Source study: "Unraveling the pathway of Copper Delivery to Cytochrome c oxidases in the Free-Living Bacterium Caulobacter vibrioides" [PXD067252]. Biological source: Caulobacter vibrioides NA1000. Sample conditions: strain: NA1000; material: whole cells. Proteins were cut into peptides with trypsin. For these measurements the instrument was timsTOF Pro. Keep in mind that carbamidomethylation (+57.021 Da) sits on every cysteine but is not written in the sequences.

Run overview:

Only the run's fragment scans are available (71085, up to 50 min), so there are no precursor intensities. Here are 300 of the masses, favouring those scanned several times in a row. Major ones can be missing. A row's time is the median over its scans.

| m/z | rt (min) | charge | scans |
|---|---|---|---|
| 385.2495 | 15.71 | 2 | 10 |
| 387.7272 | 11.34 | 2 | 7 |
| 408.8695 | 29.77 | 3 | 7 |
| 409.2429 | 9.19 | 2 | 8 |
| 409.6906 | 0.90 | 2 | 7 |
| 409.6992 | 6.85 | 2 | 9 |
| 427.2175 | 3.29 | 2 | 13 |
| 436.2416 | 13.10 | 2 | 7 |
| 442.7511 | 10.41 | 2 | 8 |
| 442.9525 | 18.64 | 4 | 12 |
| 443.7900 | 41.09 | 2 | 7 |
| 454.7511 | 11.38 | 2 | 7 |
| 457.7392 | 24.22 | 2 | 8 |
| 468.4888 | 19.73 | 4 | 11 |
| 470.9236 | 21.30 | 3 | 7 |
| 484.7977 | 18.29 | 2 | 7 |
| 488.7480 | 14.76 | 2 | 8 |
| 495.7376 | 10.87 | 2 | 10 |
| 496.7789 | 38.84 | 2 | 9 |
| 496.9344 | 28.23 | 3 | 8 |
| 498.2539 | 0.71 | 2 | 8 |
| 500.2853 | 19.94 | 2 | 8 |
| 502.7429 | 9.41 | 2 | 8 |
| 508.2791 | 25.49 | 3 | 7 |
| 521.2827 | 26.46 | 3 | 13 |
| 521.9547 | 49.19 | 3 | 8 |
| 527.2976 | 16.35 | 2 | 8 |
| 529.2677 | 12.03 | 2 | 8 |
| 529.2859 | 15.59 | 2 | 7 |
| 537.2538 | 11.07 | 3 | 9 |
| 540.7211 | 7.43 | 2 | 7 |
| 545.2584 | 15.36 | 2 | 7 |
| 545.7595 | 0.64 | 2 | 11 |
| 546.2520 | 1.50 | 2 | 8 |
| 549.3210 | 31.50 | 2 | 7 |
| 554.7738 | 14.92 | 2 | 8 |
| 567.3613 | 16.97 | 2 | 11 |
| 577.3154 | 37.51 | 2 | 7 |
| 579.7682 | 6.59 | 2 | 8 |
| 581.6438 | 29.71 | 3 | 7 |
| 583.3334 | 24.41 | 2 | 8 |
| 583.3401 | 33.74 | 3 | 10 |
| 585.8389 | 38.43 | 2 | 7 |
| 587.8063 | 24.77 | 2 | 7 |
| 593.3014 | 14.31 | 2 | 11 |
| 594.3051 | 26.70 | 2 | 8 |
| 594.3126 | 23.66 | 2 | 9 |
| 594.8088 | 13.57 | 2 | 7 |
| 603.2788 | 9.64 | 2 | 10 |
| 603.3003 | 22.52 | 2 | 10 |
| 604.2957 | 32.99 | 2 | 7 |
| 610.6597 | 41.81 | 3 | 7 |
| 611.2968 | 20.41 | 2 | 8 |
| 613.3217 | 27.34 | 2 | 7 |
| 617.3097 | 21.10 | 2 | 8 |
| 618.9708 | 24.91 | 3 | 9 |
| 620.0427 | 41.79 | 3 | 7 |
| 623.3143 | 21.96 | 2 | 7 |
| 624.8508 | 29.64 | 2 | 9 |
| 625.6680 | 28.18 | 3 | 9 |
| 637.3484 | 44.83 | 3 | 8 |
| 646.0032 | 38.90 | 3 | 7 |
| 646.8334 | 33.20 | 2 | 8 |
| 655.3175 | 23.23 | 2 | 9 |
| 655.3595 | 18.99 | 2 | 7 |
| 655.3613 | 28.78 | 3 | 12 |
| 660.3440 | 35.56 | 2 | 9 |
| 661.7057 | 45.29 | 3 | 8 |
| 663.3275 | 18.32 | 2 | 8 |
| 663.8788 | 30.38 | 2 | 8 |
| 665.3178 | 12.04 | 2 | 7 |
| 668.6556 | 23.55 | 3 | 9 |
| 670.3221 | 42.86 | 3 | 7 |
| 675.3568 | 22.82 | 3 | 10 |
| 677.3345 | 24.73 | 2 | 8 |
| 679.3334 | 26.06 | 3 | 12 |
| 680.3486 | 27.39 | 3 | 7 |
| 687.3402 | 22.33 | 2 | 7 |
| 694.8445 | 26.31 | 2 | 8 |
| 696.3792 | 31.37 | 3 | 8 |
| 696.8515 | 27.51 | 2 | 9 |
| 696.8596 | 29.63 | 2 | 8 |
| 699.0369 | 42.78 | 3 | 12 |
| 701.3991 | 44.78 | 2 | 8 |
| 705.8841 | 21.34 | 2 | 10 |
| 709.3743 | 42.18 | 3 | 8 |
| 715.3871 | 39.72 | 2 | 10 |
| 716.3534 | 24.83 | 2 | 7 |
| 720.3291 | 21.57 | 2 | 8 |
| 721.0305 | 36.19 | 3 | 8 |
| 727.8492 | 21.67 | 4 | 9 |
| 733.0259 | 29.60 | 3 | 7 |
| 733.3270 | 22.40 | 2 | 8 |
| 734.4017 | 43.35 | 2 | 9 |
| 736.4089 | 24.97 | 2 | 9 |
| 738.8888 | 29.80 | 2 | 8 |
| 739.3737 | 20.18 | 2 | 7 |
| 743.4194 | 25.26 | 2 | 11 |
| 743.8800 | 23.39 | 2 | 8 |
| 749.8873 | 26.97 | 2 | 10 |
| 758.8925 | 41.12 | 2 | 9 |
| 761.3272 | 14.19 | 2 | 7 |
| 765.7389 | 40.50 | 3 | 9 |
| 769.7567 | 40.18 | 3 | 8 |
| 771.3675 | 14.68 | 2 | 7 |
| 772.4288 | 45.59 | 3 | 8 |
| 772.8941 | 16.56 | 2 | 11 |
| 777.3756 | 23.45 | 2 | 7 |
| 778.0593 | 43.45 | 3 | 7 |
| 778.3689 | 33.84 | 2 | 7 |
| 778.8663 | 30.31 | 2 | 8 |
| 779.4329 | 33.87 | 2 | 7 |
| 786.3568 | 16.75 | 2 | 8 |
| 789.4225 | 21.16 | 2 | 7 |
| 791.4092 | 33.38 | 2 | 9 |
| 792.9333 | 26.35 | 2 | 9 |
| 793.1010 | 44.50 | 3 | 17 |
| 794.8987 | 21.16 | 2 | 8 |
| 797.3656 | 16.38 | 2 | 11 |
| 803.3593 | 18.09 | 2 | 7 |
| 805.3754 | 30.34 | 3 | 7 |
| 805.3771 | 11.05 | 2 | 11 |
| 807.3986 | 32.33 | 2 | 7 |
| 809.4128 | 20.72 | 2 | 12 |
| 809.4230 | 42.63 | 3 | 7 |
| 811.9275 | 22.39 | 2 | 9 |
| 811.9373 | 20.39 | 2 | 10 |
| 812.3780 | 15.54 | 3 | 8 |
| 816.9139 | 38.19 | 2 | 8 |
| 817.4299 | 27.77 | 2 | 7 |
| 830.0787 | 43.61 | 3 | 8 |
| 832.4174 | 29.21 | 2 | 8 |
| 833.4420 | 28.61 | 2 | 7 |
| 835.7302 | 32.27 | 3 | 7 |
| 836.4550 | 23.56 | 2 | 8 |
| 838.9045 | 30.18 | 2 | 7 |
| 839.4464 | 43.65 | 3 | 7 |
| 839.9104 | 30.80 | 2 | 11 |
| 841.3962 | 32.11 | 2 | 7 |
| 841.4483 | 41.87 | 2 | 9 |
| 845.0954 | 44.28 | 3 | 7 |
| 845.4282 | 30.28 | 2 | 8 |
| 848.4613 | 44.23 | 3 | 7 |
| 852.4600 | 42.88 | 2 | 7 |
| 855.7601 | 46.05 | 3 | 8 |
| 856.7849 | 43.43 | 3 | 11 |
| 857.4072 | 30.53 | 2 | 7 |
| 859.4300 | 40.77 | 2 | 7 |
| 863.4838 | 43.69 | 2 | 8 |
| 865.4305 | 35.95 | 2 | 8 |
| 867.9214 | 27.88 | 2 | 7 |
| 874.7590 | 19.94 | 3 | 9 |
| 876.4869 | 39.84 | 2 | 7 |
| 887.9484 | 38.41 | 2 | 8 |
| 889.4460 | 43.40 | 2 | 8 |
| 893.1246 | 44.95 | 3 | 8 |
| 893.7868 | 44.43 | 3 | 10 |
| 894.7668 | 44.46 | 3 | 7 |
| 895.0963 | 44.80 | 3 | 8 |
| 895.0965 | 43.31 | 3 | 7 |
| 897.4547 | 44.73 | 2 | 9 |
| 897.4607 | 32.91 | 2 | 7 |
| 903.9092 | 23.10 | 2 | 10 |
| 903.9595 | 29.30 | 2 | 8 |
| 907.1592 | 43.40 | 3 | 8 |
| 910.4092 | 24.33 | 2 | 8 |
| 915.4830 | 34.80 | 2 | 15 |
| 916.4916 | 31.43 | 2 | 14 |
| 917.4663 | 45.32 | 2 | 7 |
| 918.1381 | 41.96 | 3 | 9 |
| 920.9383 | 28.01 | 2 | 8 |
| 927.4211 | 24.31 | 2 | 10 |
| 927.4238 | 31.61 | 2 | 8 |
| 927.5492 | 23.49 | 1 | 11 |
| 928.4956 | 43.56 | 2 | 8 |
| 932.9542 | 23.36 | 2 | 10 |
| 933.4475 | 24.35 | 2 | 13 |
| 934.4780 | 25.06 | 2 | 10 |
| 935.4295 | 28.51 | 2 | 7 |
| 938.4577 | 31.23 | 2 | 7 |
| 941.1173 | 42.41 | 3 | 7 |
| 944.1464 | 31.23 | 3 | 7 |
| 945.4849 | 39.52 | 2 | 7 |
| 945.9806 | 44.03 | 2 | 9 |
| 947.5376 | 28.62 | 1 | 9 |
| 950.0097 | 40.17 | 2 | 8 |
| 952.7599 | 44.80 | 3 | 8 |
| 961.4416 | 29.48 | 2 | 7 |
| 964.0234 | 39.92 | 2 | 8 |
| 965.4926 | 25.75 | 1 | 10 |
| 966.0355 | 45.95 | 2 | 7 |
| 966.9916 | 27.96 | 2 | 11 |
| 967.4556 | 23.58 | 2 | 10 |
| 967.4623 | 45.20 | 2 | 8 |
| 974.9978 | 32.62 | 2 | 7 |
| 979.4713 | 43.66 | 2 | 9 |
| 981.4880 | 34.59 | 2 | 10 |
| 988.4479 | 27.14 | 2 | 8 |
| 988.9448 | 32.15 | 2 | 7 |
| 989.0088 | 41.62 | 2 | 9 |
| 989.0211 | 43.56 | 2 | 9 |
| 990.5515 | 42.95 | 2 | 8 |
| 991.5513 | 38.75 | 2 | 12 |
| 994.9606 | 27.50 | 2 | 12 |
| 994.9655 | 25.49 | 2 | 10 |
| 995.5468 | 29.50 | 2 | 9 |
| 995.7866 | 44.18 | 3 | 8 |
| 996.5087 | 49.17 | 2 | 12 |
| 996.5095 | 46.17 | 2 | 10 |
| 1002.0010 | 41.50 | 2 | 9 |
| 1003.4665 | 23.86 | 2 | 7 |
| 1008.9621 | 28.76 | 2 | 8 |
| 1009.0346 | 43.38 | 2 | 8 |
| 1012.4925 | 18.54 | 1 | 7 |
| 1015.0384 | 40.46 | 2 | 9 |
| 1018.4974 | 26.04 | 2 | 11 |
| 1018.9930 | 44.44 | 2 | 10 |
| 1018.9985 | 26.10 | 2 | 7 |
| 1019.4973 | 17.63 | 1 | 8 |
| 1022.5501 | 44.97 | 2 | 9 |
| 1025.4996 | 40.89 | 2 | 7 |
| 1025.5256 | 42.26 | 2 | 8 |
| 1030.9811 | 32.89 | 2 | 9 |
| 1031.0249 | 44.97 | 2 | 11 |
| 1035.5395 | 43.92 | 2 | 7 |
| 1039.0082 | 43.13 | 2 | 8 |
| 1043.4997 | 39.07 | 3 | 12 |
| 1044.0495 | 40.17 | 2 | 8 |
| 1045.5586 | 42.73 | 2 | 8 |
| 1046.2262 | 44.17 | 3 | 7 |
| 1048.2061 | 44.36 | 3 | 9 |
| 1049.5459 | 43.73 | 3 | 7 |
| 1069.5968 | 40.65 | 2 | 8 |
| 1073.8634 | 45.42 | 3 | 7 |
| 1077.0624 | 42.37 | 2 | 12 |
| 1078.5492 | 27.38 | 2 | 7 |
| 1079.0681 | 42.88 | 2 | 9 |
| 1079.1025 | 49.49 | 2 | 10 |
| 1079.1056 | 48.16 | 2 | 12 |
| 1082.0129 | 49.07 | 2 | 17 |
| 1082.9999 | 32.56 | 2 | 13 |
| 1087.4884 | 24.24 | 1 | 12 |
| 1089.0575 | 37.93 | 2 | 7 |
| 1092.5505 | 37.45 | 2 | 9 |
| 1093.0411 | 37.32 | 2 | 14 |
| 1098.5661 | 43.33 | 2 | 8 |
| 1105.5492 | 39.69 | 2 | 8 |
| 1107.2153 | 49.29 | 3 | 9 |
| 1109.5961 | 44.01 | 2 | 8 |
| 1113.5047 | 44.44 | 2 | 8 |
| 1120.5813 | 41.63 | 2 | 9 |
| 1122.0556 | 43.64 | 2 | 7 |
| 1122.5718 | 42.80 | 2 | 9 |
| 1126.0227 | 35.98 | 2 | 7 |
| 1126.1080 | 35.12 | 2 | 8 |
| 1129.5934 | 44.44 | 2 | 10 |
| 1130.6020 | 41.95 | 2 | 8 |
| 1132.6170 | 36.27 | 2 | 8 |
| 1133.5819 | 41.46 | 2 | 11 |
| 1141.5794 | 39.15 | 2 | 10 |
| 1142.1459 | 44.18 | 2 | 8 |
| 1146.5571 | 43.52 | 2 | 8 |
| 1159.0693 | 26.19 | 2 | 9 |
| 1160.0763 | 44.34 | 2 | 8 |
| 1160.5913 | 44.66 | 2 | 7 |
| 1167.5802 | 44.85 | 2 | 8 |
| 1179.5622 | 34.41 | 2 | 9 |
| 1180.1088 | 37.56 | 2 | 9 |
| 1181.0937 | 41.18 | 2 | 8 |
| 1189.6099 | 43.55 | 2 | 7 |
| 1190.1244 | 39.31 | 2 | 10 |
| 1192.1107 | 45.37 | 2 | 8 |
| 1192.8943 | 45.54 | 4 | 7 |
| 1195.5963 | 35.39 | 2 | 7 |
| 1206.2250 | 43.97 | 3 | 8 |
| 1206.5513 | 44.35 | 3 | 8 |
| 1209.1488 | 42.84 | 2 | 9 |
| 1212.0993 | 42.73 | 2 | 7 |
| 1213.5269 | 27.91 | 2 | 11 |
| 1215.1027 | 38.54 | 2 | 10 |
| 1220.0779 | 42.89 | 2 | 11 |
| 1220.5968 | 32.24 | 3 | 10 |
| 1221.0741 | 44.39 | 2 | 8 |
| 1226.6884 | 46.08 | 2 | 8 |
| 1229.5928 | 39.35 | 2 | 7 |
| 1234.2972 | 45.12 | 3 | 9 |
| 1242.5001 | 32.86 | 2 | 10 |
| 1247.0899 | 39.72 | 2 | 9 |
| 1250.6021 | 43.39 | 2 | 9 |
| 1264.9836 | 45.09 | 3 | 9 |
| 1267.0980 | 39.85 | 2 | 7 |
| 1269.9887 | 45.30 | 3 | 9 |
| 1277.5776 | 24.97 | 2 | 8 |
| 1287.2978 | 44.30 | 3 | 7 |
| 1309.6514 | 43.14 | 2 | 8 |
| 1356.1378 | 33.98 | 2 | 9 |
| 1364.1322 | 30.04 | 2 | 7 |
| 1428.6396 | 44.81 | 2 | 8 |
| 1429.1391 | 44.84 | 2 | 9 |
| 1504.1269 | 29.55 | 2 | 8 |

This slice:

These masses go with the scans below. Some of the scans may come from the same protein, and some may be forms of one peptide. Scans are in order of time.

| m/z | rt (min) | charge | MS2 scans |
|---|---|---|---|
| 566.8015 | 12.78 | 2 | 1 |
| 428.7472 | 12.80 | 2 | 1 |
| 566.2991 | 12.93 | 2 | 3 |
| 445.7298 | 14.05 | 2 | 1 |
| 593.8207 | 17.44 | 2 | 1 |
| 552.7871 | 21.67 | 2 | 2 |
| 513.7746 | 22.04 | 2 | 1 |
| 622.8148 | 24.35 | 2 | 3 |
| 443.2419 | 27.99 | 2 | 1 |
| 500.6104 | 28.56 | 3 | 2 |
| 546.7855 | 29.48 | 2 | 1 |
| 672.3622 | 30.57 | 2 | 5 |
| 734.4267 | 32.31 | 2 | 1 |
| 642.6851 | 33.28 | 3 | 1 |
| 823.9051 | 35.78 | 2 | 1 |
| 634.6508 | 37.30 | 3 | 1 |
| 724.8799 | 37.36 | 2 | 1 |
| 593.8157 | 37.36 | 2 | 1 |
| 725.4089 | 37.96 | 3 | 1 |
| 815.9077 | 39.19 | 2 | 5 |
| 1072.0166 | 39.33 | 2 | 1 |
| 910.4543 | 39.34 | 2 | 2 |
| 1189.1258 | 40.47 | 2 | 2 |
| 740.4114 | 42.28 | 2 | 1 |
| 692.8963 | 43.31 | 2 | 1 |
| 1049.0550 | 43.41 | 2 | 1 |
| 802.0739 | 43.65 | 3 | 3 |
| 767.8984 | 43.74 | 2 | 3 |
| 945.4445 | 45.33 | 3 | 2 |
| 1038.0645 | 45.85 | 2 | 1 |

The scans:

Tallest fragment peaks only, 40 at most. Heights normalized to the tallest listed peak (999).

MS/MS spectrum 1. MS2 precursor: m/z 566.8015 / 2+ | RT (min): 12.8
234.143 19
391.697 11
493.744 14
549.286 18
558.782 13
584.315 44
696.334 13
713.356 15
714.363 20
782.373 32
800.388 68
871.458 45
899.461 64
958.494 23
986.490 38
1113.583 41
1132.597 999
Ions assigned: y2 234.14, b7-H2O²⁺ 391.70, b9²⁺ 493.74, y5 549.29, b5 584.32, b6-NH3 696.33, b6 713.36, b7-H2O 782.37, b7 800.39, a8 871.46, b8 899.46, a9 958.49, b9 986.49, precursor 1132.60
Best candidate: RIANEESVSK
Posterior probability: 99%
Source protein: Ribose-phosphate pyrophosphokinase (prs, B8GZV1)

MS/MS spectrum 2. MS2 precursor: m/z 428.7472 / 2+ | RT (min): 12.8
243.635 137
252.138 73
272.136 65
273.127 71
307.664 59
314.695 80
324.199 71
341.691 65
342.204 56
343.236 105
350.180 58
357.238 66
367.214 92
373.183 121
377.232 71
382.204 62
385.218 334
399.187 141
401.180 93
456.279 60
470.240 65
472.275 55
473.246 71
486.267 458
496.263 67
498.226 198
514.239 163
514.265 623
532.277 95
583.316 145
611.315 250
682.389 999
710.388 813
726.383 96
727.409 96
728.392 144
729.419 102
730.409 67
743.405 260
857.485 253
Ions assigned: y5²⁺ 314.70, y3 343.24, b3-H2O 367.21, b3 385.22, internal-DRE 401.18, y4 472.28, a4 486.27, b4 514.27, b5 611.32, a6 682.39, b6 710.39, y6-NH3 726.38, y6 743.41
Best candidate: LDREPVK
Posterior probability: 99%
Source protein: Ribokinase (rbsK, A0A0H3C8D6)

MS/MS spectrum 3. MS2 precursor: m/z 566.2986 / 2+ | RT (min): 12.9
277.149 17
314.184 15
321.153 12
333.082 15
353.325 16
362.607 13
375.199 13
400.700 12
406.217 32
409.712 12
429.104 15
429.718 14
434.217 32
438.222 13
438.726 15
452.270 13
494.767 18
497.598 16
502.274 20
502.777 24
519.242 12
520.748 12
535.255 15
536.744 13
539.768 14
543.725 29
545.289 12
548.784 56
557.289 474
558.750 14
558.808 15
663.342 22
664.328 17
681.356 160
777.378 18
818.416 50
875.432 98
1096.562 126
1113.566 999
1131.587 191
Ions assigned: b3 314.18, y2-NH3 321.15, y6²⁺ 409.71, b4-NH3 434.22, y7²⁺ 438.22, y8²⁺ 502.27, y8²⁺ iso1 502.78, b5-NH3 535.26, precursor-H2O²⁺ 557.29, y5-H2O 663.34, y5-NH3 664.33, y5 681.36, y6 818.42, y7 875.43, precursor 1131.59
Best candidate: QKGHTELYR
Posterior probability: 99%
Source protein: Nitrogen regulatory protein P-II (glnB, A0A0H3C8U4)

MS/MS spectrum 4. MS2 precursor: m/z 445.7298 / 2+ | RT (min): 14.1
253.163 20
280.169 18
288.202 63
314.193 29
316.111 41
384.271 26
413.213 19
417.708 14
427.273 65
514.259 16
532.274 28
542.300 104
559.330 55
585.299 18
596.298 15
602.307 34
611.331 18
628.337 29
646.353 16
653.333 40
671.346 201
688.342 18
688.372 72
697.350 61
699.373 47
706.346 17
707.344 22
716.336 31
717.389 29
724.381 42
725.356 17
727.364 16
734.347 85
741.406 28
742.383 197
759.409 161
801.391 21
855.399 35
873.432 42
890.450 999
Ions assigned: y4²⁺ 280.17, y2-NH3 314.19, internal-AED 316.11, y3-NH3 427.27, internal-EDIR 514.26, y4-NH3 542.30, y4 559.33, y5-NH3 671.35, a6 688.34, y5 688.37, b6 716.34, y6-H2O 741.41, y6-NH3 742.38, y6 759.41, precursor 890.45
Best candidate: MAEDIRR
Posterior probability: 99%
Source protein: Ribose-phosphate pyrophosphokinase (prs, B8GZV1)

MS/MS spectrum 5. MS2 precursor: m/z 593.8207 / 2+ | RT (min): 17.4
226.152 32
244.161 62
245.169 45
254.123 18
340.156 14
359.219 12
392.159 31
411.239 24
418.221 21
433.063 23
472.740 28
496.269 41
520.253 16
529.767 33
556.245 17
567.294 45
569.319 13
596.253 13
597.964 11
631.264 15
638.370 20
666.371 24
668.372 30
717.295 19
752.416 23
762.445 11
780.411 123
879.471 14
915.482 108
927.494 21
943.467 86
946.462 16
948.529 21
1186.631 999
Ions assigned: y2-H2O 226.15, y2 244.16, b2-NH3 254.12, b5 496.27, b6 567.29, a7 638.37, b7 666.37, a8 752.42, b8 780.41, a9 915.48, b9 943.47, precursor 1186.63
Best candidate: RNPGAAVNYPK
Posterior probability: 99%
Source protein: beta-N-acetylhexosaminidase (CCNA_00456, A0A0H3C3S4)

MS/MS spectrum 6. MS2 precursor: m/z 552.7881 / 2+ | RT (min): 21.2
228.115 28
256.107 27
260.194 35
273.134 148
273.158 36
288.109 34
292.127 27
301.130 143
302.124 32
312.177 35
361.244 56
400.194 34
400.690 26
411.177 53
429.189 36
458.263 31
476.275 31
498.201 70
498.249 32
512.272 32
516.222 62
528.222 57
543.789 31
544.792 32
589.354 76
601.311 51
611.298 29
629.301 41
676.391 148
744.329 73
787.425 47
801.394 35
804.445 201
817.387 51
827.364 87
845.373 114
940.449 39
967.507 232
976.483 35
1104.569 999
Ions assigned: y2 260.19, a2 273.13, internal-YQ 292.13, b2 301.13, y3 361.24, b3-H2O 411.18, b3 429.19, y4-H2O 458.26, y4 476.28, b4-H2O 498.20, b4 516.22, precursor-H2O²⁺ 543.79, y5 589.35, a5 601.31, b5-H2O 611.30, b5 629.30, y6 676.39, b6 744.33, y7-NH3 787.43, y7 804.45, a7 817.39, b7-H2O 827.36, b7 845.37, b8-H2O 940.45, y8 967.51, precursor 1104.57
Best candidate: HYQSLDTLK
Posterior probability: 99%
Source protein: beta-N-acetylhexosaminidase (CCNA_00456, A0A0H3C3S4)

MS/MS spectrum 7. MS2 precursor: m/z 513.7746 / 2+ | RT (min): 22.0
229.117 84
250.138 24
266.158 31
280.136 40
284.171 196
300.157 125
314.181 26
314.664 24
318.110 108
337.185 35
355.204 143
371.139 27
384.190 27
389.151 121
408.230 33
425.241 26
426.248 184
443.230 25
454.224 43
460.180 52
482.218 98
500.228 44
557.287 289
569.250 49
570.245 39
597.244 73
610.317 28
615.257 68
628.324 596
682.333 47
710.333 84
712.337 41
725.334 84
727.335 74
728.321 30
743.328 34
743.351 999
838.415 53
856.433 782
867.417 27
Ions assigned: internal-ID 229.12, y2 284.17, internal-IDA 300.16, y6²⁺ 314.66, internal-DAM 318.11, y3 355.20, internal-DAMA 389.15, y4 426.25, y5 557.29, y6 628.32, y7-H2O 725.33, y7 743.35, y8-H2O 838.42, y8 856.43
Best candidate: AVIDAMAAHK
Posterior probability: 99%
Source protein: beta-N-acetylhexosaminidase (CCNA_00456, A0A0H3C3S4)

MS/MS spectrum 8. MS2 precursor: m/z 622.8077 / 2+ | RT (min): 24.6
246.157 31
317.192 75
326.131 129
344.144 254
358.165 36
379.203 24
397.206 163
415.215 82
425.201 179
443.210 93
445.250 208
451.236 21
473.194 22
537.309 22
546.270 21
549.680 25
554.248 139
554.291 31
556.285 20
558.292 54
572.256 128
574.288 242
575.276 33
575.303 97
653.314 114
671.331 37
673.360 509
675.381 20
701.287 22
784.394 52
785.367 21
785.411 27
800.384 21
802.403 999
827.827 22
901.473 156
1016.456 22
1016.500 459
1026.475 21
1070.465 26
Ions assigned: y2 246.16, y3 317.19, b3-H2O 326.13, b3 344.14, a4 415.22, b4-H2O 425.20, b4 443.21, y4 445.25, y8²⁺ 451.24, b5-H2O 554.25, y5-H2O 556.29, y10²⁺ 558.29, b5 572.26, y5 574.29, b6-H2O 653.31, b6 671.33, y6 673.36, y7-H2O 784.39, y7-NH3 785.37, y7 802.40, y8 901.47, y9 1016.50
Best candidate: EVDVEVEQAAR
Posterior probability: 99%
Source protein: Major facilitator superfamily (MFS) profile domain-containing protein (CCNA_02742, A0A0H3CD00)

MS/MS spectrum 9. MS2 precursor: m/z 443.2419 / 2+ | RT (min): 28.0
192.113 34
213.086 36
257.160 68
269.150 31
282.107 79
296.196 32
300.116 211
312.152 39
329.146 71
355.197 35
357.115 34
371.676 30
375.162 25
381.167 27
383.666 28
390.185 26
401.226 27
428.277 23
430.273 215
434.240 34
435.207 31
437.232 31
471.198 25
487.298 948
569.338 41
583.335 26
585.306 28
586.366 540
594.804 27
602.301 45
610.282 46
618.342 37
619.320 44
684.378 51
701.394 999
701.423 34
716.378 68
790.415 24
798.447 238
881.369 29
Ions assigned: internal-PD 213.09, y2-NH3 257.16, b3-H2O 282.11, b3 300.12, internal-PDV 312.15, internal-DVGG 329.15, y4 430.27, precursor-H2O²⁺ 434.24, y5 487.30, y6-NH3 569.34, y6 586.37, y7 701.39, y8 798.45
Best candidate: SPDVGGVVR
Posterior probability: 99%
Source protein: Ribose-phosphate pyrophosphokinase (prs, B8GZV1)

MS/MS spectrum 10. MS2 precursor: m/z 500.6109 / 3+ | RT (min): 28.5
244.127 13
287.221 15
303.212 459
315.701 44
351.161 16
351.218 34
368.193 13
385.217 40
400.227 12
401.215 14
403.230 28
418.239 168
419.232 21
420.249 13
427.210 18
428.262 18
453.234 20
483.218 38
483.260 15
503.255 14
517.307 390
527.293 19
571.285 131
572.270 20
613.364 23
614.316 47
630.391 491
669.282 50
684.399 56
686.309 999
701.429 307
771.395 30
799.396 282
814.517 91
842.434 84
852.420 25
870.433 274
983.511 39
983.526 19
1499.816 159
Ions assigned: internal-DK 244.13, y2 303.21, y5²⁺ 315.70, y6²⁺ 351.22, b3-NH3 368.19, b3 385.22, y3-H2O 400.23, y3-NH3 401.22, y3 418.24, b8-NH3²⁺ 427.21, b4-NH3 483.22, b9-H2O²⁺ 483.26, y4 517.31, b5 571.29, y5-NH3 613.36, y5 630.39, b6-NH3 669.28, y6-NH3 684.40, b6 686.31, y6 701.43, a7 771.40, b7 799.40, y7 814.52, a8 842.43, b8-H2O 852.42, b8 870.43, b9 983.51, precursor 1499.82
Best candidate: RLDDADLAIVDKR
Posterior probability: 99%
Source protein: Ribose-phosphate pyrophosphokinase (prs, B8GZV1)

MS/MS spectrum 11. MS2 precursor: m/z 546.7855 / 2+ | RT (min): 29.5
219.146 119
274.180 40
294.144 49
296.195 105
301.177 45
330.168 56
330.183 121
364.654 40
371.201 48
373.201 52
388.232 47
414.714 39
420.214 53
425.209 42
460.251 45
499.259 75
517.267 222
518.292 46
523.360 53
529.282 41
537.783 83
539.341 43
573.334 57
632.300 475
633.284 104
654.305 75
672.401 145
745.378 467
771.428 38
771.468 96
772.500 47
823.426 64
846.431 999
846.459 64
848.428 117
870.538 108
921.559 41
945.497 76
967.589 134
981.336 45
Ions assigned: a2 219.15, internal-TID 330.17, b3-H2O 330.18, y3-NH3 371.20, y6²⁺ 373.20, y3 388.23, y7-H2O²⁺ 414.71, y4-H2O 499.26, y4 517.27, precursor-H2O²⁺ 537.78, y5 632.30, y6 745.38, y7 846.43, y8 945.50
Best candidate: FVTIDENVR
Posterior probability: 99%
Source protein: Ribose-phosphate pyrophosphokinase (prs, B8GZV1)

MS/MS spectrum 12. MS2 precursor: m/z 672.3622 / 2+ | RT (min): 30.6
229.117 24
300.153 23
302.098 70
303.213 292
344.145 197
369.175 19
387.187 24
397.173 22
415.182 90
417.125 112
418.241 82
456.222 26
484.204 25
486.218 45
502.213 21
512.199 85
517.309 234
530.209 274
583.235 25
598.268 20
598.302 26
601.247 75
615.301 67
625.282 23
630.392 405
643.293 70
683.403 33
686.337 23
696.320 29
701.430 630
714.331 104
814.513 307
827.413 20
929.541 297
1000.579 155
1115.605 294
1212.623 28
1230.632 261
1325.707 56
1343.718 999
Compared with scan 10, this peptide measures about 156.10 Da lighter. Shared peaks include scan 10's y2, y3, y4, y5, y6 and y7. Shifted by that mass: scan 10's b3 to 229.12 (b2 here), b5 to 415.18 (b4 here), b6 to 530.21 (b5 here), b7 to 643.29 (b6 here), b8 to 714.33 (b7 here).
Ions assigned: b2 229.12, internal-ADL 300.15, internal-DDA 302.10, y2 303.21, b3 344.15, a4 387.19, b4-H2O 397.17, b4 415.18, internal-DDAD 417.13, y3 418.24, a5 502.21, b5-H2O 512.20, y4 517.31, b5 530.21, a6 615.30, b6-H2O 625.28, y5 630.39, b6 643.29, a7 686.34, b7-H2O 696.32, y6 701.43, b7 714.33, y7 814.51, b8 827.41, y8 929.54, y9 1000.58, y10 1115.61, y11-H2O 1212.62, y11 1230.63, precursor 1343.72
Best candidate: LDDADLAIVDKR
Posterior probability: 99%
Source protein: Ribose-phosphate pyrophosphokinase (prs, B8GZV1)

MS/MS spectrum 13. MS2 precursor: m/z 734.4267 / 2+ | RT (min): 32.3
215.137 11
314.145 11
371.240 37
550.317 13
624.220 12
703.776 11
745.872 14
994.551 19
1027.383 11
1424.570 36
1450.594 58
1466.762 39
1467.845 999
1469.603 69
Ions assigned: b2 215.14, b3 371.24, b9 994.55, precursor 1467.85
Best candidate: LTRPPVCVAVISR
Posterior probability: 90%
Source protein: Putative NAD(P)H nitroreductase (CCNA_02736, A0A0H3CCZ5)

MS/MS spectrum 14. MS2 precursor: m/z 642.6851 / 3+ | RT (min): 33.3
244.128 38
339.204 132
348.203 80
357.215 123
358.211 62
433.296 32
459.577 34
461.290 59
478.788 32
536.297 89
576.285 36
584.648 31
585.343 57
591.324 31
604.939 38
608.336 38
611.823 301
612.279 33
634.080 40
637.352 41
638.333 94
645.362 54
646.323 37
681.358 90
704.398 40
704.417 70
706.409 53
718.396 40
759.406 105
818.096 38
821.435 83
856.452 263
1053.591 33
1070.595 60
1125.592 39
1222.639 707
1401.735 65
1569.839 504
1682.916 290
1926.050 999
Ions assigned: b2 244.13, b3-H2O 339.20, internal-PLH 348.20, b3 357.22, internal-IPLH 461.29, y12²⁺ 611.82, y5 645.36, b6 704.42, y7 759.41, y8 856.45, b10-NH3 1053.59, b10 1070.60, y11 1125.59, y12 1222.64, y15 1569.84, y16 1682.92, precursor 1926.05
Best candidate: DKIPLHPPATPGGELEVR
Posterior probability: 90%
Source protein: beta-N-acetylhexosaminidase (CCNA_00456, A0A0H3C3S4)

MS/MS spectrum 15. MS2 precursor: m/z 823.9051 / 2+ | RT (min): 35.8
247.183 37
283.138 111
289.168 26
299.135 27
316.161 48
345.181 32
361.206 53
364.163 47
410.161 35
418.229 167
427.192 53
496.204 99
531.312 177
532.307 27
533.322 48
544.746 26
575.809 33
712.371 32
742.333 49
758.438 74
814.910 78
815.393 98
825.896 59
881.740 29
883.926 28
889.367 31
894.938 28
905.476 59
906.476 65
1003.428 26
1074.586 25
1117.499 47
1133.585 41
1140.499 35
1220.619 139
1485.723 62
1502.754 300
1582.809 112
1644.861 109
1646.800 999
Ions assigned: internal-PGQ 283.14, b4 299.14, y3 361.21, b5-NH3 410.16, y4 418.23, b5 427.19, y5 531.31, b8 742.33, y7 758.44, precursor-H2O²⁺ 814.91, precursor-NH3²⁺ 815.39, b9 889.37, y8 905.48, y8 iso1 906.48, y10 1133.59, y11 1220.62, y14-NH3 1485.72, y14 1502.75, precursor 1646.80
Best candidate: SGPGQSEVM[Oxidation]NIIGDVK
Posterior probability: 99%
Source protein: Ribose-phosphate pyrophosphokinase (prs, B8GZV1)

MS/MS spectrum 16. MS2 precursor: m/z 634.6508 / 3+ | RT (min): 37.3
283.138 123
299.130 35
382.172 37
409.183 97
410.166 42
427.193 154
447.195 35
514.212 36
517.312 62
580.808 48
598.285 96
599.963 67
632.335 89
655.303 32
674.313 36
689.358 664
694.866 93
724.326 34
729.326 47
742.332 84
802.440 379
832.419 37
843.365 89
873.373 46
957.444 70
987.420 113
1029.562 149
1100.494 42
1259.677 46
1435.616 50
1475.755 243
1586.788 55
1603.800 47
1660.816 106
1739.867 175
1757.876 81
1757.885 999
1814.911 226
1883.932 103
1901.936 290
Compared with scan 15, the neutral mass is about 255.13 Da heavier. Shared peaks include scan 15's b4, b5 and b8. Moved by the same mass: that scan's y11 to 1475.76 (y13 here), y14 to 1757.89 (y16 here).
Ions assigned: internal-PGQ 283.14, b4 299.13, b5-H2O 409.18, b5-NH3 410.17, b5 427.19, y4 517.31, y10²⁺ 580.81, internal-PGQSEV 598.29, y5 632.34, y6 689.36, y12²⁺ 694.87, b8-H2O 724.33, b8 742.33, y7 802.44, b9 873.37, b10 987.42, y9 1029.56, b11 1100.49, y11 1259.68, y13 1475.76, y14-NH3 1586.79, y14 1603.80, y15 1660.82, y16-H2O 1739.87, y16 1757.89, y17 1814.91, precursor 1901.94
Best candidate: SGPGQSEVMNIIGDVKDR
Posterior probability: 99%
Source protein: Ribose-phosphate pyrophosphokinase (prs, B8GZV1)

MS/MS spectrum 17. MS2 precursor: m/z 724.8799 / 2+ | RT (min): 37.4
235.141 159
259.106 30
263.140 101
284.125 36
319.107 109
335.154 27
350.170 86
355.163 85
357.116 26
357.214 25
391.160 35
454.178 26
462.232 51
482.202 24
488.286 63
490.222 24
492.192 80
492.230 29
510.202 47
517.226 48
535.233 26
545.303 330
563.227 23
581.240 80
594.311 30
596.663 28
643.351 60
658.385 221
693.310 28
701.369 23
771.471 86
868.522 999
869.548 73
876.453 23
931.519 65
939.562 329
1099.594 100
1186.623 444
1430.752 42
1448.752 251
Ions assigned: a2 235.14, b2 263.14, internal-SCA 319.11, b3 350.17, y4 488.29, b4-H2O 492.19, b4 510.20, y5 545.30, b5-H2O 563.23, b5 581.24, y12²⁺ 643.35, y6 658.39, y7 771.47, y8 868.52, y9 939.56, y10 1099.59, y11 1186.62, precursor 1448.75
Best candidate: YVSCAPLIGEAIR
Posterior probability: 99%
Source protein: Ribose-phosphate pyrophosphokinase (prs, B8GZV1)

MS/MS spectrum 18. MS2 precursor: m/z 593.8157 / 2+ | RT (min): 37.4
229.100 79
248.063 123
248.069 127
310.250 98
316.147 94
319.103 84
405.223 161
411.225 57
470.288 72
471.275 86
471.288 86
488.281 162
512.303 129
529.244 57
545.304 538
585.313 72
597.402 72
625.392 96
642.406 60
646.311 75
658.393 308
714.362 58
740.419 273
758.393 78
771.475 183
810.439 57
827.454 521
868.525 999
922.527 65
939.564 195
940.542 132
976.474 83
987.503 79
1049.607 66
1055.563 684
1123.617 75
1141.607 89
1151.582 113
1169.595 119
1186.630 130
Relative to scan 17, this peptide measures about 262.13 Da lighter. Shared peaks include that scan's y4, y5, y6, y7, y8 and y9. Shifted by that mass: scan 17's b4 to 248.07 (b2 here), b5 to 319.10 (b3 here).
Ions assigned: b2 248.07, b3 319.10, y9²⁺ 470.29, y4 488.28, b5 529.24, y5 545.30, precursor-NH3²⁺ 585.31, y6 658.39, y7 771.48, y8 868.53, y9-NH3 922.53, y9 939.56, precursor 1186.63
Best candidate: SCAPLIGEAIR
Posterior probability: 99%
Source protein: Ribose-phosphate pyrophosphokinase (prs, B8GZV1)

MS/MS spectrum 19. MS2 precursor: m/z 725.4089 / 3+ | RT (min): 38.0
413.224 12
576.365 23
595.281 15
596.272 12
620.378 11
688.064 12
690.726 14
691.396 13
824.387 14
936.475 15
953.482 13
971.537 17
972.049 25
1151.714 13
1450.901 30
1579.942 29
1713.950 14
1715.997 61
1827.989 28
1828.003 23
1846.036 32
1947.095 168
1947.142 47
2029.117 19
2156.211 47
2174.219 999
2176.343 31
Ions assigned: y10²⁺ 576.37, b5 595.28, b8 936.48, y10 1151.71, y13 1450.90, y14 1579.94, b16 1828.00, y16 1846.04, y17 1947.10, precursor 2174.22
Best candidate: NITEHEVISPPLRVELLSK
Posterior probability: 90%
Source protein: Zinc-finger pilus regulatory protein ZitP (zitP, A0A0H3CAB7)

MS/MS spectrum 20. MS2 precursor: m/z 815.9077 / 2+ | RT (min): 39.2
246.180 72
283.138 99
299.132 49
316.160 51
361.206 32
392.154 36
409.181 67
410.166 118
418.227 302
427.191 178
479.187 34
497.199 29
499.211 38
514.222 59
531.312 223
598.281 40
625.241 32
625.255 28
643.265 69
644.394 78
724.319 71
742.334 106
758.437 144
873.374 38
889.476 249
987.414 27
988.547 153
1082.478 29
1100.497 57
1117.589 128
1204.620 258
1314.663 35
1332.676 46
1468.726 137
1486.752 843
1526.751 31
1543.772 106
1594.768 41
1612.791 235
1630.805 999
Against scan 15, the neutral mass is about 15.99 Da lighter. The peaks in common include that scan's b4, b5, b8, y3, y4, y5 and y7. Shifted by that mass: that scan's b9 to 873.37, y8 to 889.48, y10 to 1117.59, y11 to 1204.62, y14 to 1486.75.
Ions assigned: y2 246.18, internal-PGQ 283.14, b4 299.13, y3 361.21, b5-H2O 409.18, b5-NH3 410.17, y4 418.23, b5 427.19, b6-NH3 497.20, internal-PGQSE 499.21, b6 514.22, y5 531.31, internal-PGQSEV 598.28, b7-H2O 625.26, b7 643.27, y6 644.39, b8-H2O 724.32, b8 742.33, y7 758.44, b9 873.37, y8 889.48, b10 987.41, y9 988.55, b11-H2O 1082.48, b11 1100.50, y10 1117.59, y11 1204.62, y12-H2O 1314.66, y12 1332.68, y14-H2O 1468.73, y14 1486.75, y15-NH3 1526.75, y15 1543.77, precursor 1630.81
Best candidate: SGPGQSEVMNIIGDVK
Posterior probability: 99%
Source protein: Ribose-phosphate pyrophosphokinase (prs, B8GZV1)

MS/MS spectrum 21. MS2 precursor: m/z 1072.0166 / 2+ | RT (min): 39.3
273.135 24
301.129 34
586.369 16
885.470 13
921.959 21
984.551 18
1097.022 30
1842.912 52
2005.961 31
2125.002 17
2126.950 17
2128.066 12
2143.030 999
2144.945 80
Ions assigned: a2 273.14, b2 301.13, y6 586.37, y9 885.47, y18²⁺ 921.96, y10 984.55, y18 1842.91, y19 2005.96, precursor 2143.03
Best candidate: HYPMGDDLMVVSPDVGGVVR
Posterior probability: 90%
Source protein: Ribose-phosphate pyrophosphokinase (prs, B8GZV1)

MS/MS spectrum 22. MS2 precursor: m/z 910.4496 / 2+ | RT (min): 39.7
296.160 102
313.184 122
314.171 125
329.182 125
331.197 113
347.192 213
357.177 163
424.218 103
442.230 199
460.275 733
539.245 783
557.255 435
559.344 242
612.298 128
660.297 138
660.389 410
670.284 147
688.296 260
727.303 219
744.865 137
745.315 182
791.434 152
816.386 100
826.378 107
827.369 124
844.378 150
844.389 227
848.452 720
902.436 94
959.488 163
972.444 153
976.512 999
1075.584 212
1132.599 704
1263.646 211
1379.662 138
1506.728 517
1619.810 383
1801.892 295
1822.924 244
Ions assigned: b3-H2O 296.16, b3 314.17, y3-H2O 329.18, y3 347.19, internal-LQD 357.18, b4-H2O 424.22, b4 442.23, y4 460.28, b5-H2O 539.25, b5 557.26, y5 559.34, a6 660.30, y6 660.39, b6-H2O 670.28, b6 688.30, b7-H2O 727.30, y14-H2O²⁺ 744.87, b7 745.32, y7 791.43, a8 816.39, b8-H2O 826.38, b8 844.39, y8 848.45, y9-NH3 959.49, b9 972.44, y9 976.51, y10 1075.58, y11 1132.60, y12 1263.65, y14 1506.73, y15 1619.81
Best candidate: EALQDMGVQGMTVLEAK
Posterior probability: 99%
Source protein: Nitrogen regulatory protein P-II (glnB, A0A0H3C8U4)

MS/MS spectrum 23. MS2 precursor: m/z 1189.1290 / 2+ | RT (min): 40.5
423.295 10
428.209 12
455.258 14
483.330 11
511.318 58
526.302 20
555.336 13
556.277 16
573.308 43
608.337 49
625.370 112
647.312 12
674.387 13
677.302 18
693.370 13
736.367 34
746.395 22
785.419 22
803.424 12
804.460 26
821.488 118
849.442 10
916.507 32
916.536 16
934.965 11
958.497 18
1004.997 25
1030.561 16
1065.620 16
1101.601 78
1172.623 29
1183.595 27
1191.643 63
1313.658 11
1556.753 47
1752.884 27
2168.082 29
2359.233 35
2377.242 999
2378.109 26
Ions assigned: a6 483.33, b6 511.32, b7-NH3 608.34, b7 625.37, y7 677.30, b9-NH3 804.46, b9 821.49, y10 958.50, y20²⁺ 1005.00, b11 1065.62, y12 1183.60, y15 1556.75, y17 1752.88, precursor 2377.24
Best candidate: VLGVAANPVPFEPQPALSEAEGGK
Posterior probability: 90%
Source protein: beta-N-acetylhexosaminidase (CCNA_00456, A0A0H3C3S4)

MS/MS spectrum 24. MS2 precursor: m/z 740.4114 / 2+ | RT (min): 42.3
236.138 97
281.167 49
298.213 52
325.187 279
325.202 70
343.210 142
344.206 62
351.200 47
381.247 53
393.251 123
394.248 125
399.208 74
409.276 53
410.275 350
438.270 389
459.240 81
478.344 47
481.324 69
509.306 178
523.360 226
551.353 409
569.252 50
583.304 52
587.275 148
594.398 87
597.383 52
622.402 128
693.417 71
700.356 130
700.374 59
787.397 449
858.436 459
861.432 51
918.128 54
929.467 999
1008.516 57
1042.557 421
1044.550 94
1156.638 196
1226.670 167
Ions assigned: b3-H2O 236.14, internal-ALL 298.21, b4 325.19, y3 343.21, internal-PVAL 381.25, a5 410.28, b5 438.27, a6 523.36, b6 551.35, y5 587.28, a7 594.40, b7 622.40, b8 693.42, y6 700.36, y7 787.40, y8 858.44, y9 929.47, y10 1042.56, y12 1226.67
Best candidate: GPVALLAASIEDAPR
Posterior probability: 99%
Source protein: beta-N-acetylhexosaminidase (CCNA_00456, A0A0H3C3S4)

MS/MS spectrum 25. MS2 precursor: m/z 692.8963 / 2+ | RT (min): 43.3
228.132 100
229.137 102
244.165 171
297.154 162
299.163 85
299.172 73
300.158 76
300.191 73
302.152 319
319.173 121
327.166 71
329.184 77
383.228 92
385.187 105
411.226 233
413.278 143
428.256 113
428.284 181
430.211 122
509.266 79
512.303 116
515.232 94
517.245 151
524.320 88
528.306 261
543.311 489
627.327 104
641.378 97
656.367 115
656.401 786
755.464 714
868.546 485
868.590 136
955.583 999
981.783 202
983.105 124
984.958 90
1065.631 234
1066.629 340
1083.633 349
Ions assigned: internal-VQ 228.13, y2 244.17, internal-AVQ 299.17, internal-SLV 300.19, b3 302.15, internal-SLVI 413.28, y4 428.28, b4 430.21, b5 517.25, y5 543.31, y6 656.40, y7 755.46, y8 868.55, y9 955.58, y10-H2O 1065.63, y10 1083.63
Best candidate: MAVQSLVIDLAPK
Posterior probability: 99%
Source protein: CAAX amino terminal protease family (CCNA_02621, A0A0H3CB38)

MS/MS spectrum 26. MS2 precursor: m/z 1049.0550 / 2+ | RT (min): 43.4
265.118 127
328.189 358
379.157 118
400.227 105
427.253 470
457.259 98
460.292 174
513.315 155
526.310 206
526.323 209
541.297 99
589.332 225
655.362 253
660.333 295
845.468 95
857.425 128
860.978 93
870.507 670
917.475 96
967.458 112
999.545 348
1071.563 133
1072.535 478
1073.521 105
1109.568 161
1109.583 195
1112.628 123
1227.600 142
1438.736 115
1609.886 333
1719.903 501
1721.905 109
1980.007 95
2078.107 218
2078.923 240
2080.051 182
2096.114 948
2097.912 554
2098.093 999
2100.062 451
Ions assigned: b3 328.19, b4 427.25, y4 460.29, b5 526.32, y5 589.33, b6 655.36, b8 857.43, y8 870.51, b9-H2O 967.46, y9 999.55, y10 1112.63, b11 1227.60, y18-H2O 1980.01
Best candidate: VEVVVEDSQLEPALEAITR
Posterior probability: 99%
Source protein: Nitrogen regulatory protein P-II (glnB, A0A0H3C8U4)

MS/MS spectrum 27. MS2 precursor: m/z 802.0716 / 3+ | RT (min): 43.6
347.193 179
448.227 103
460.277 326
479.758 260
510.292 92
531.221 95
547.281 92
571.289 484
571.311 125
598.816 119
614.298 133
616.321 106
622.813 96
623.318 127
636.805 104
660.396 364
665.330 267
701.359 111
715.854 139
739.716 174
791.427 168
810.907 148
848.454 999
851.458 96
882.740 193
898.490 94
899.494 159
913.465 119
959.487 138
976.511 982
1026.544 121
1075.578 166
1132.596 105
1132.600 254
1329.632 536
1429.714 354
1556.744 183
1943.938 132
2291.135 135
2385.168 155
Relative to scan 22, this peptide measures about 584.31 Da heavier. Shared peaks include scan 22's y3, y4, y6, y7, y8, y9, y10 and y11. Moved by the same mass: that scan's b3 to 898.49 (b8 here), b4 to 1026.54 (b9 here), b7 to 1329.63 (b12 here), b9 to 1556.74 (b14 here).
Ions assigned: y3 347.19, y4 460.28, y9-H2O²⁺ 479.76, b10²⁺ 571.29, y12-H2O²⁺ 623.32, b11²⁺ 636.81, y6 660.40, b12²⁺ 665.33, y7 791.43, y8 848.45, b8 898.49, y9-NH3 959.49, y9 976.51, b9 1026.54, y10 1075.58, y11 1132.60, b12 1329.63, b14 1556.74, y21 2291.14
Best candidate: LDEVKEALQDMGVQGMTVLEAK
Posterior probability: 99%
Source protein: Nitrogen regulatory protein P-II (glnB, A0A0H3C8U4)

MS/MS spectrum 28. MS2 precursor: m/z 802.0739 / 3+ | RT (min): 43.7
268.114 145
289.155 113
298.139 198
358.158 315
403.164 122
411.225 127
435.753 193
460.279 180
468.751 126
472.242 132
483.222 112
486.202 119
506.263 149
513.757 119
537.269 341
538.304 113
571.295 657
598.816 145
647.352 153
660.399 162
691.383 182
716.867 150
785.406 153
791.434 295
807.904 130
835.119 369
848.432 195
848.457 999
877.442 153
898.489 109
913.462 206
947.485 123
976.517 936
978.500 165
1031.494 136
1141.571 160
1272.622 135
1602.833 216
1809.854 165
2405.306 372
The same precursor as scan 27 and at about the same time. The peaks in common include scan 27's b8, b10²⁺, y4, y6, y7, y8 and y9.
Ions assigned: b3 358.16, internal-DMGV 403.16, y4 460.28, internal-DEVK 472.24, y10²⁺ 538.30, b10²⁺ 571.30, y6 660.40, b7 785.41, y7 791.43, y8 848.46, b8 898.49, y9 976.52, b10 1141.57, b11 1272.62
Best candidate: LDEVKEALQDMGVQGMTVLEAK
Posterior probability: 99%
Source protein: Nitrogen regulatory protein P-II (glnB, A0A0H3C8U4)

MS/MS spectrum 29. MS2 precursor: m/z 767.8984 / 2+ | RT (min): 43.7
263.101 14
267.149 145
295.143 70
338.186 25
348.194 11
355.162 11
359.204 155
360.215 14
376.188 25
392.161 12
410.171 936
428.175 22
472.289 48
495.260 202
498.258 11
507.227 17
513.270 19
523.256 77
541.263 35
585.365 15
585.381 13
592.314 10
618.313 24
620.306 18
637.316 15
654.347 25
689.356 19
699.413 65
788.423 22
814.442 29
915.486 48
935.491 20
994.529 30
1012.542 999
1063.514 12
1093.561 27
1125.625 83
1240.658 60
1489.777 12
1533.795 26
Ions assigned: internal-FD 263.10, a2 267.15, b2 295.14, y3 359.20, internal-FDI 376.19, b3-H2O 392.16, b3 410.17, internal-PTDN 428.18, y4 472.29, a4 495.26, y9-NH3²⁺ 498.26, b4 523.26, internal-PTDNL 541.26, y5 585.37, a5 592.31, b5 620.31, internal-PTDNLL 654.35, y6 699.41, y7 814.44, y8 915.49, y9-H2O 994.53, y9 1012.54, b9 1063.51, y10 1125.63, y11 1240.66
Best candidate: FFDIPTDNLLPSR
Posterior probability: 99%
Source protein: Ribose-phosphate pyrophosphokinase (prs, B8GZV1)

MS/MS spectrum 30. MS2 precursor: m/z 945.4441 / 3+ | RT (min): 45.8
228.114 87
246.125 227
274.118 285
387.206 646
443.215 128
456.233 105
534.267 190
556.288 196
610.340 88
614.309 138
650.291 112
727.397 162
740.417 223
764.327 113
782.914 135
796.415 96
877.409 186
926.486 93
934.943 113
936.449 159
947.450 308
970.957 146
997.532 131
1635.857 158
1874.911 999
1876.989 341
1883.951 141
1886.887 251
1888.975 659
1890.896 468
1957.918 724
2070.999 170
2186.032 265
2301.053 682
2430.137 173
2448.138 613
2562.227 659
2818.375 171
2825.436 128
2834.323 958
Ions assigned: a2 246.13, b2 274.12, b3 387.21, b4 534.27, y6 614.31, y7 727.40, b6 764.33, b7 877.41, y9 926.49, y19-H2O²⁺ 934.94, y20-NH3²⁺ 970.96, y10 997.53, y19 1886.89, y20 1957.92, y21 2071.00, y22 2186.03, y23 2301.05, y24-H2O 2430.14, y24 2448.14, precursor 2834.32
Best candidate: CILFDDIADSAGTLCNAAQALMAHGAK
Posterior probability: 90%
Source protein: Ribose-phosphate pyrophosphokinase (prs, B8GZV1)

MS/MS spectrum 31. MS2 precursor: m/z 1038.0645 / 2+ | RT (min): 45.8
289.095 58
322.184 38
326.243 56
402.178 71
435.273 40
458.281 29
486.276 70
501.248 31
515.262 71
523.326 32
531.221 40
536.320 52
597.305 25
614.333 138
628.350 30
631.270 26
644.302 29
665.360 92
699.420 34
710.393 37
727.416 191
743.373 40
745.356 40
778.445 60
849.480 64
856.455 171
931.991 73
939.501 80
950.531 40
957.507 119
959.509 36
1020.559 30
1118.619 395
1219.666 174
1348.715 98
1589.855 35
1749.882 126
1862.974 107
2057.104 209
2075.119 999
Ions assigned: internal-CQ 289.10, y2 322.18, b3 326.24, internal-LCQ 402.18, y3 435.27, a4 458.28, b4 486.28, internal-LLCQ 515.26, internal-CQLE 531.22, y4 536.32, b5-NH3 597.31, b5 614.33, y5 665.36, a6 699.42, b6-NH3 710.39, b6 727.42, y6 778.45, y7 849.48, b7 856.46, y16²⁺ 931.99, b8-H2O 939.50, y8 950.53, b8 957.51, y10 1118.62, y11 1219.67, y12 1348.72, y14 1589.86, y15 1749.88, y16 1862.97, precursor 2075.12
Best candidate: VLLCQLETPATAIETLFR
Posterior probability: 99%
Source protein: Ribokinase (rbsK, A0A0H3C8D6)

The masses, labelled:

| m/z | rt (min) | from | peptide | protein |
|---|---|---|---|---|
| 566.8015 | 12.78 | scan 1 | RIANEESVSK | prs |
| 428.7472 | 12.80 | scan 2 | LDREPVK | rbsK |
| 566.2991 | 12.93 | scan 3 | QKGHTELYR | glnB |
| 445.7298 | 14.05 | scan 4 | MAEDIRR | prs |
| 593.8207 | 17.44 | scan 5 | RNPGAAVNYPK | beta-N-acetylhexosaminidase (A0A0H3C3S4) |
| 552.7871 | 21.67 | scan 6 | HYQSLDTLK | beta-N-acetylhexosaminidase (A0A0H3C3S4) |
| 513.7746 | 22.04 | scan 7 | AVIDAMAAHK | beta-N-acetylhexosaminidase (A0A0H3C3S4) |
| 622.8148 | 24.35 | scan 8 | EVDVEVEQAAR | Major facilitator superfamily (MFS) profile domain-containing protein (A0A0H3CD00) |
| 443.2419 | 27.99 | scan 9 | SPDVGGVVR | prs |
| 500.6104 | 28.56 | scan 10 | RLDDADLAIVDKR | prs |
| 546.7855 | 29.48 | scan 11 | FVTIDENVR | prs |
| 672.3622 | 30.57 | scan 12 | LDDADLAIVDKR | prs |
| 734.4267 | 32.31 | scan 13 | LTRPPVCVAVISR | Putative NAD(P)H nitroreductase (A0A0H3CCZ5) |
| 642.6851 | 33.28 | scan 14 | DKIPLHPPATPGGELEVR | beta-N-acetylhexosaminidase (A0A0H3C3S4) |
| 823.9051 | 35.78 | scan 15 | SGPGQSEVM[Oxidation]NIIGDVK | prs |
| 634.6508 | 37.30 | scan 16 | SGPGQSEVMNIIGDVKDR | prs |
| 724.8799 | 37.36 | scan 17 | YVSCAPLIGEAIR | prs |
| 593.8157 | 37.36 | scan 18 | SCAPLIGEAIR | prs |
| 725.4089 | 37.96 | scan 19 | NITEHEVISPPLRVELLSK | zitP |
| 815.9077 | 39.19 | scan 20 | SGPGQSEVMNIIGDVK | prs |
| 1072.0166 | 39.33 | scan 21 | HYPMGDDLMVVSPDVGGVVR | prs |
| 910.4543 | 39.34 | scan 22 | EALQDMGVQGMTVLEAK | glnB |
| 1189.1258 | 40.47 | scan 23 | VLGVAANPVPFEPQPALSEAEGGK | beta-N-acetylhexosaminidase (A0A0H3C3S4) |
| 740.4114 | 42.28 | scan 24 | GPVALLAASIEDAPR | beta-N-acetylhexosaminidase (A0A0H3C3S4) |
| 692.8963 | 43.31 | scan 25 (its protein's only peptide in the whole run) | MAVQSLVIDLAPK | CAAX amino terminal protease family (A0A0H3CB38) (rests on one peptide) |
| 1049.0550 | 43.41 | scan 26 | VEVVVEDSQLEPALEAITR | glnB |
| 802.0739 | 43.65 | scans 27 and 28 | LDEVKEALQDMGVQGMTVLEAK | glnB |
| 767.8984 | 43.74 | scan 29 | FFDIPTDNLLPSR | prs |
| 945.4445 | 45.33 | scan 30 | CILFDDIADSAGTLCNAAQALMAHGAK | prs |
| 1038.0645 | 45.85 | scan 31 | VLLCQLETPATAIETLFR | rbsK |

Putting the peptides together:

- Scans 1, 4, 9, 10, 11, 12, 15, 16, 17, 18, 20, 21, 29 and 30: 13 peptides of Ribose-phosphate pyrophosphokinase (prs, B8GZV1). These scans cover residues 38-46, 134-146, 148-174, 181-193, 195-212, 214-240 and 287-309 of its 312 residues.
- Scans 2 and 31: 2 peptides of Ribokinase (rbsK, A0A0H3C8D6). These scans cover residues 131-148 and 191-197 of its 303 residues.
- Scans 3, 22, 26, 27 and 28: 4 peptides of Nitrogen regulatory protein P-II (glnB, A0A0H3C8U4). These scans cover residues 13-34, 39-47 and 61-79 of its 112 residues.
- Scans 5, 6, 7, 14, 23 and 24: 6 peptides of beta-N-acetylhexosaminidase (CCNA_00456, A0A0H3C3S4). These scans cover residues 142-156, 169-187, 219-229, 516-539 and 678-695 of its 757 residues.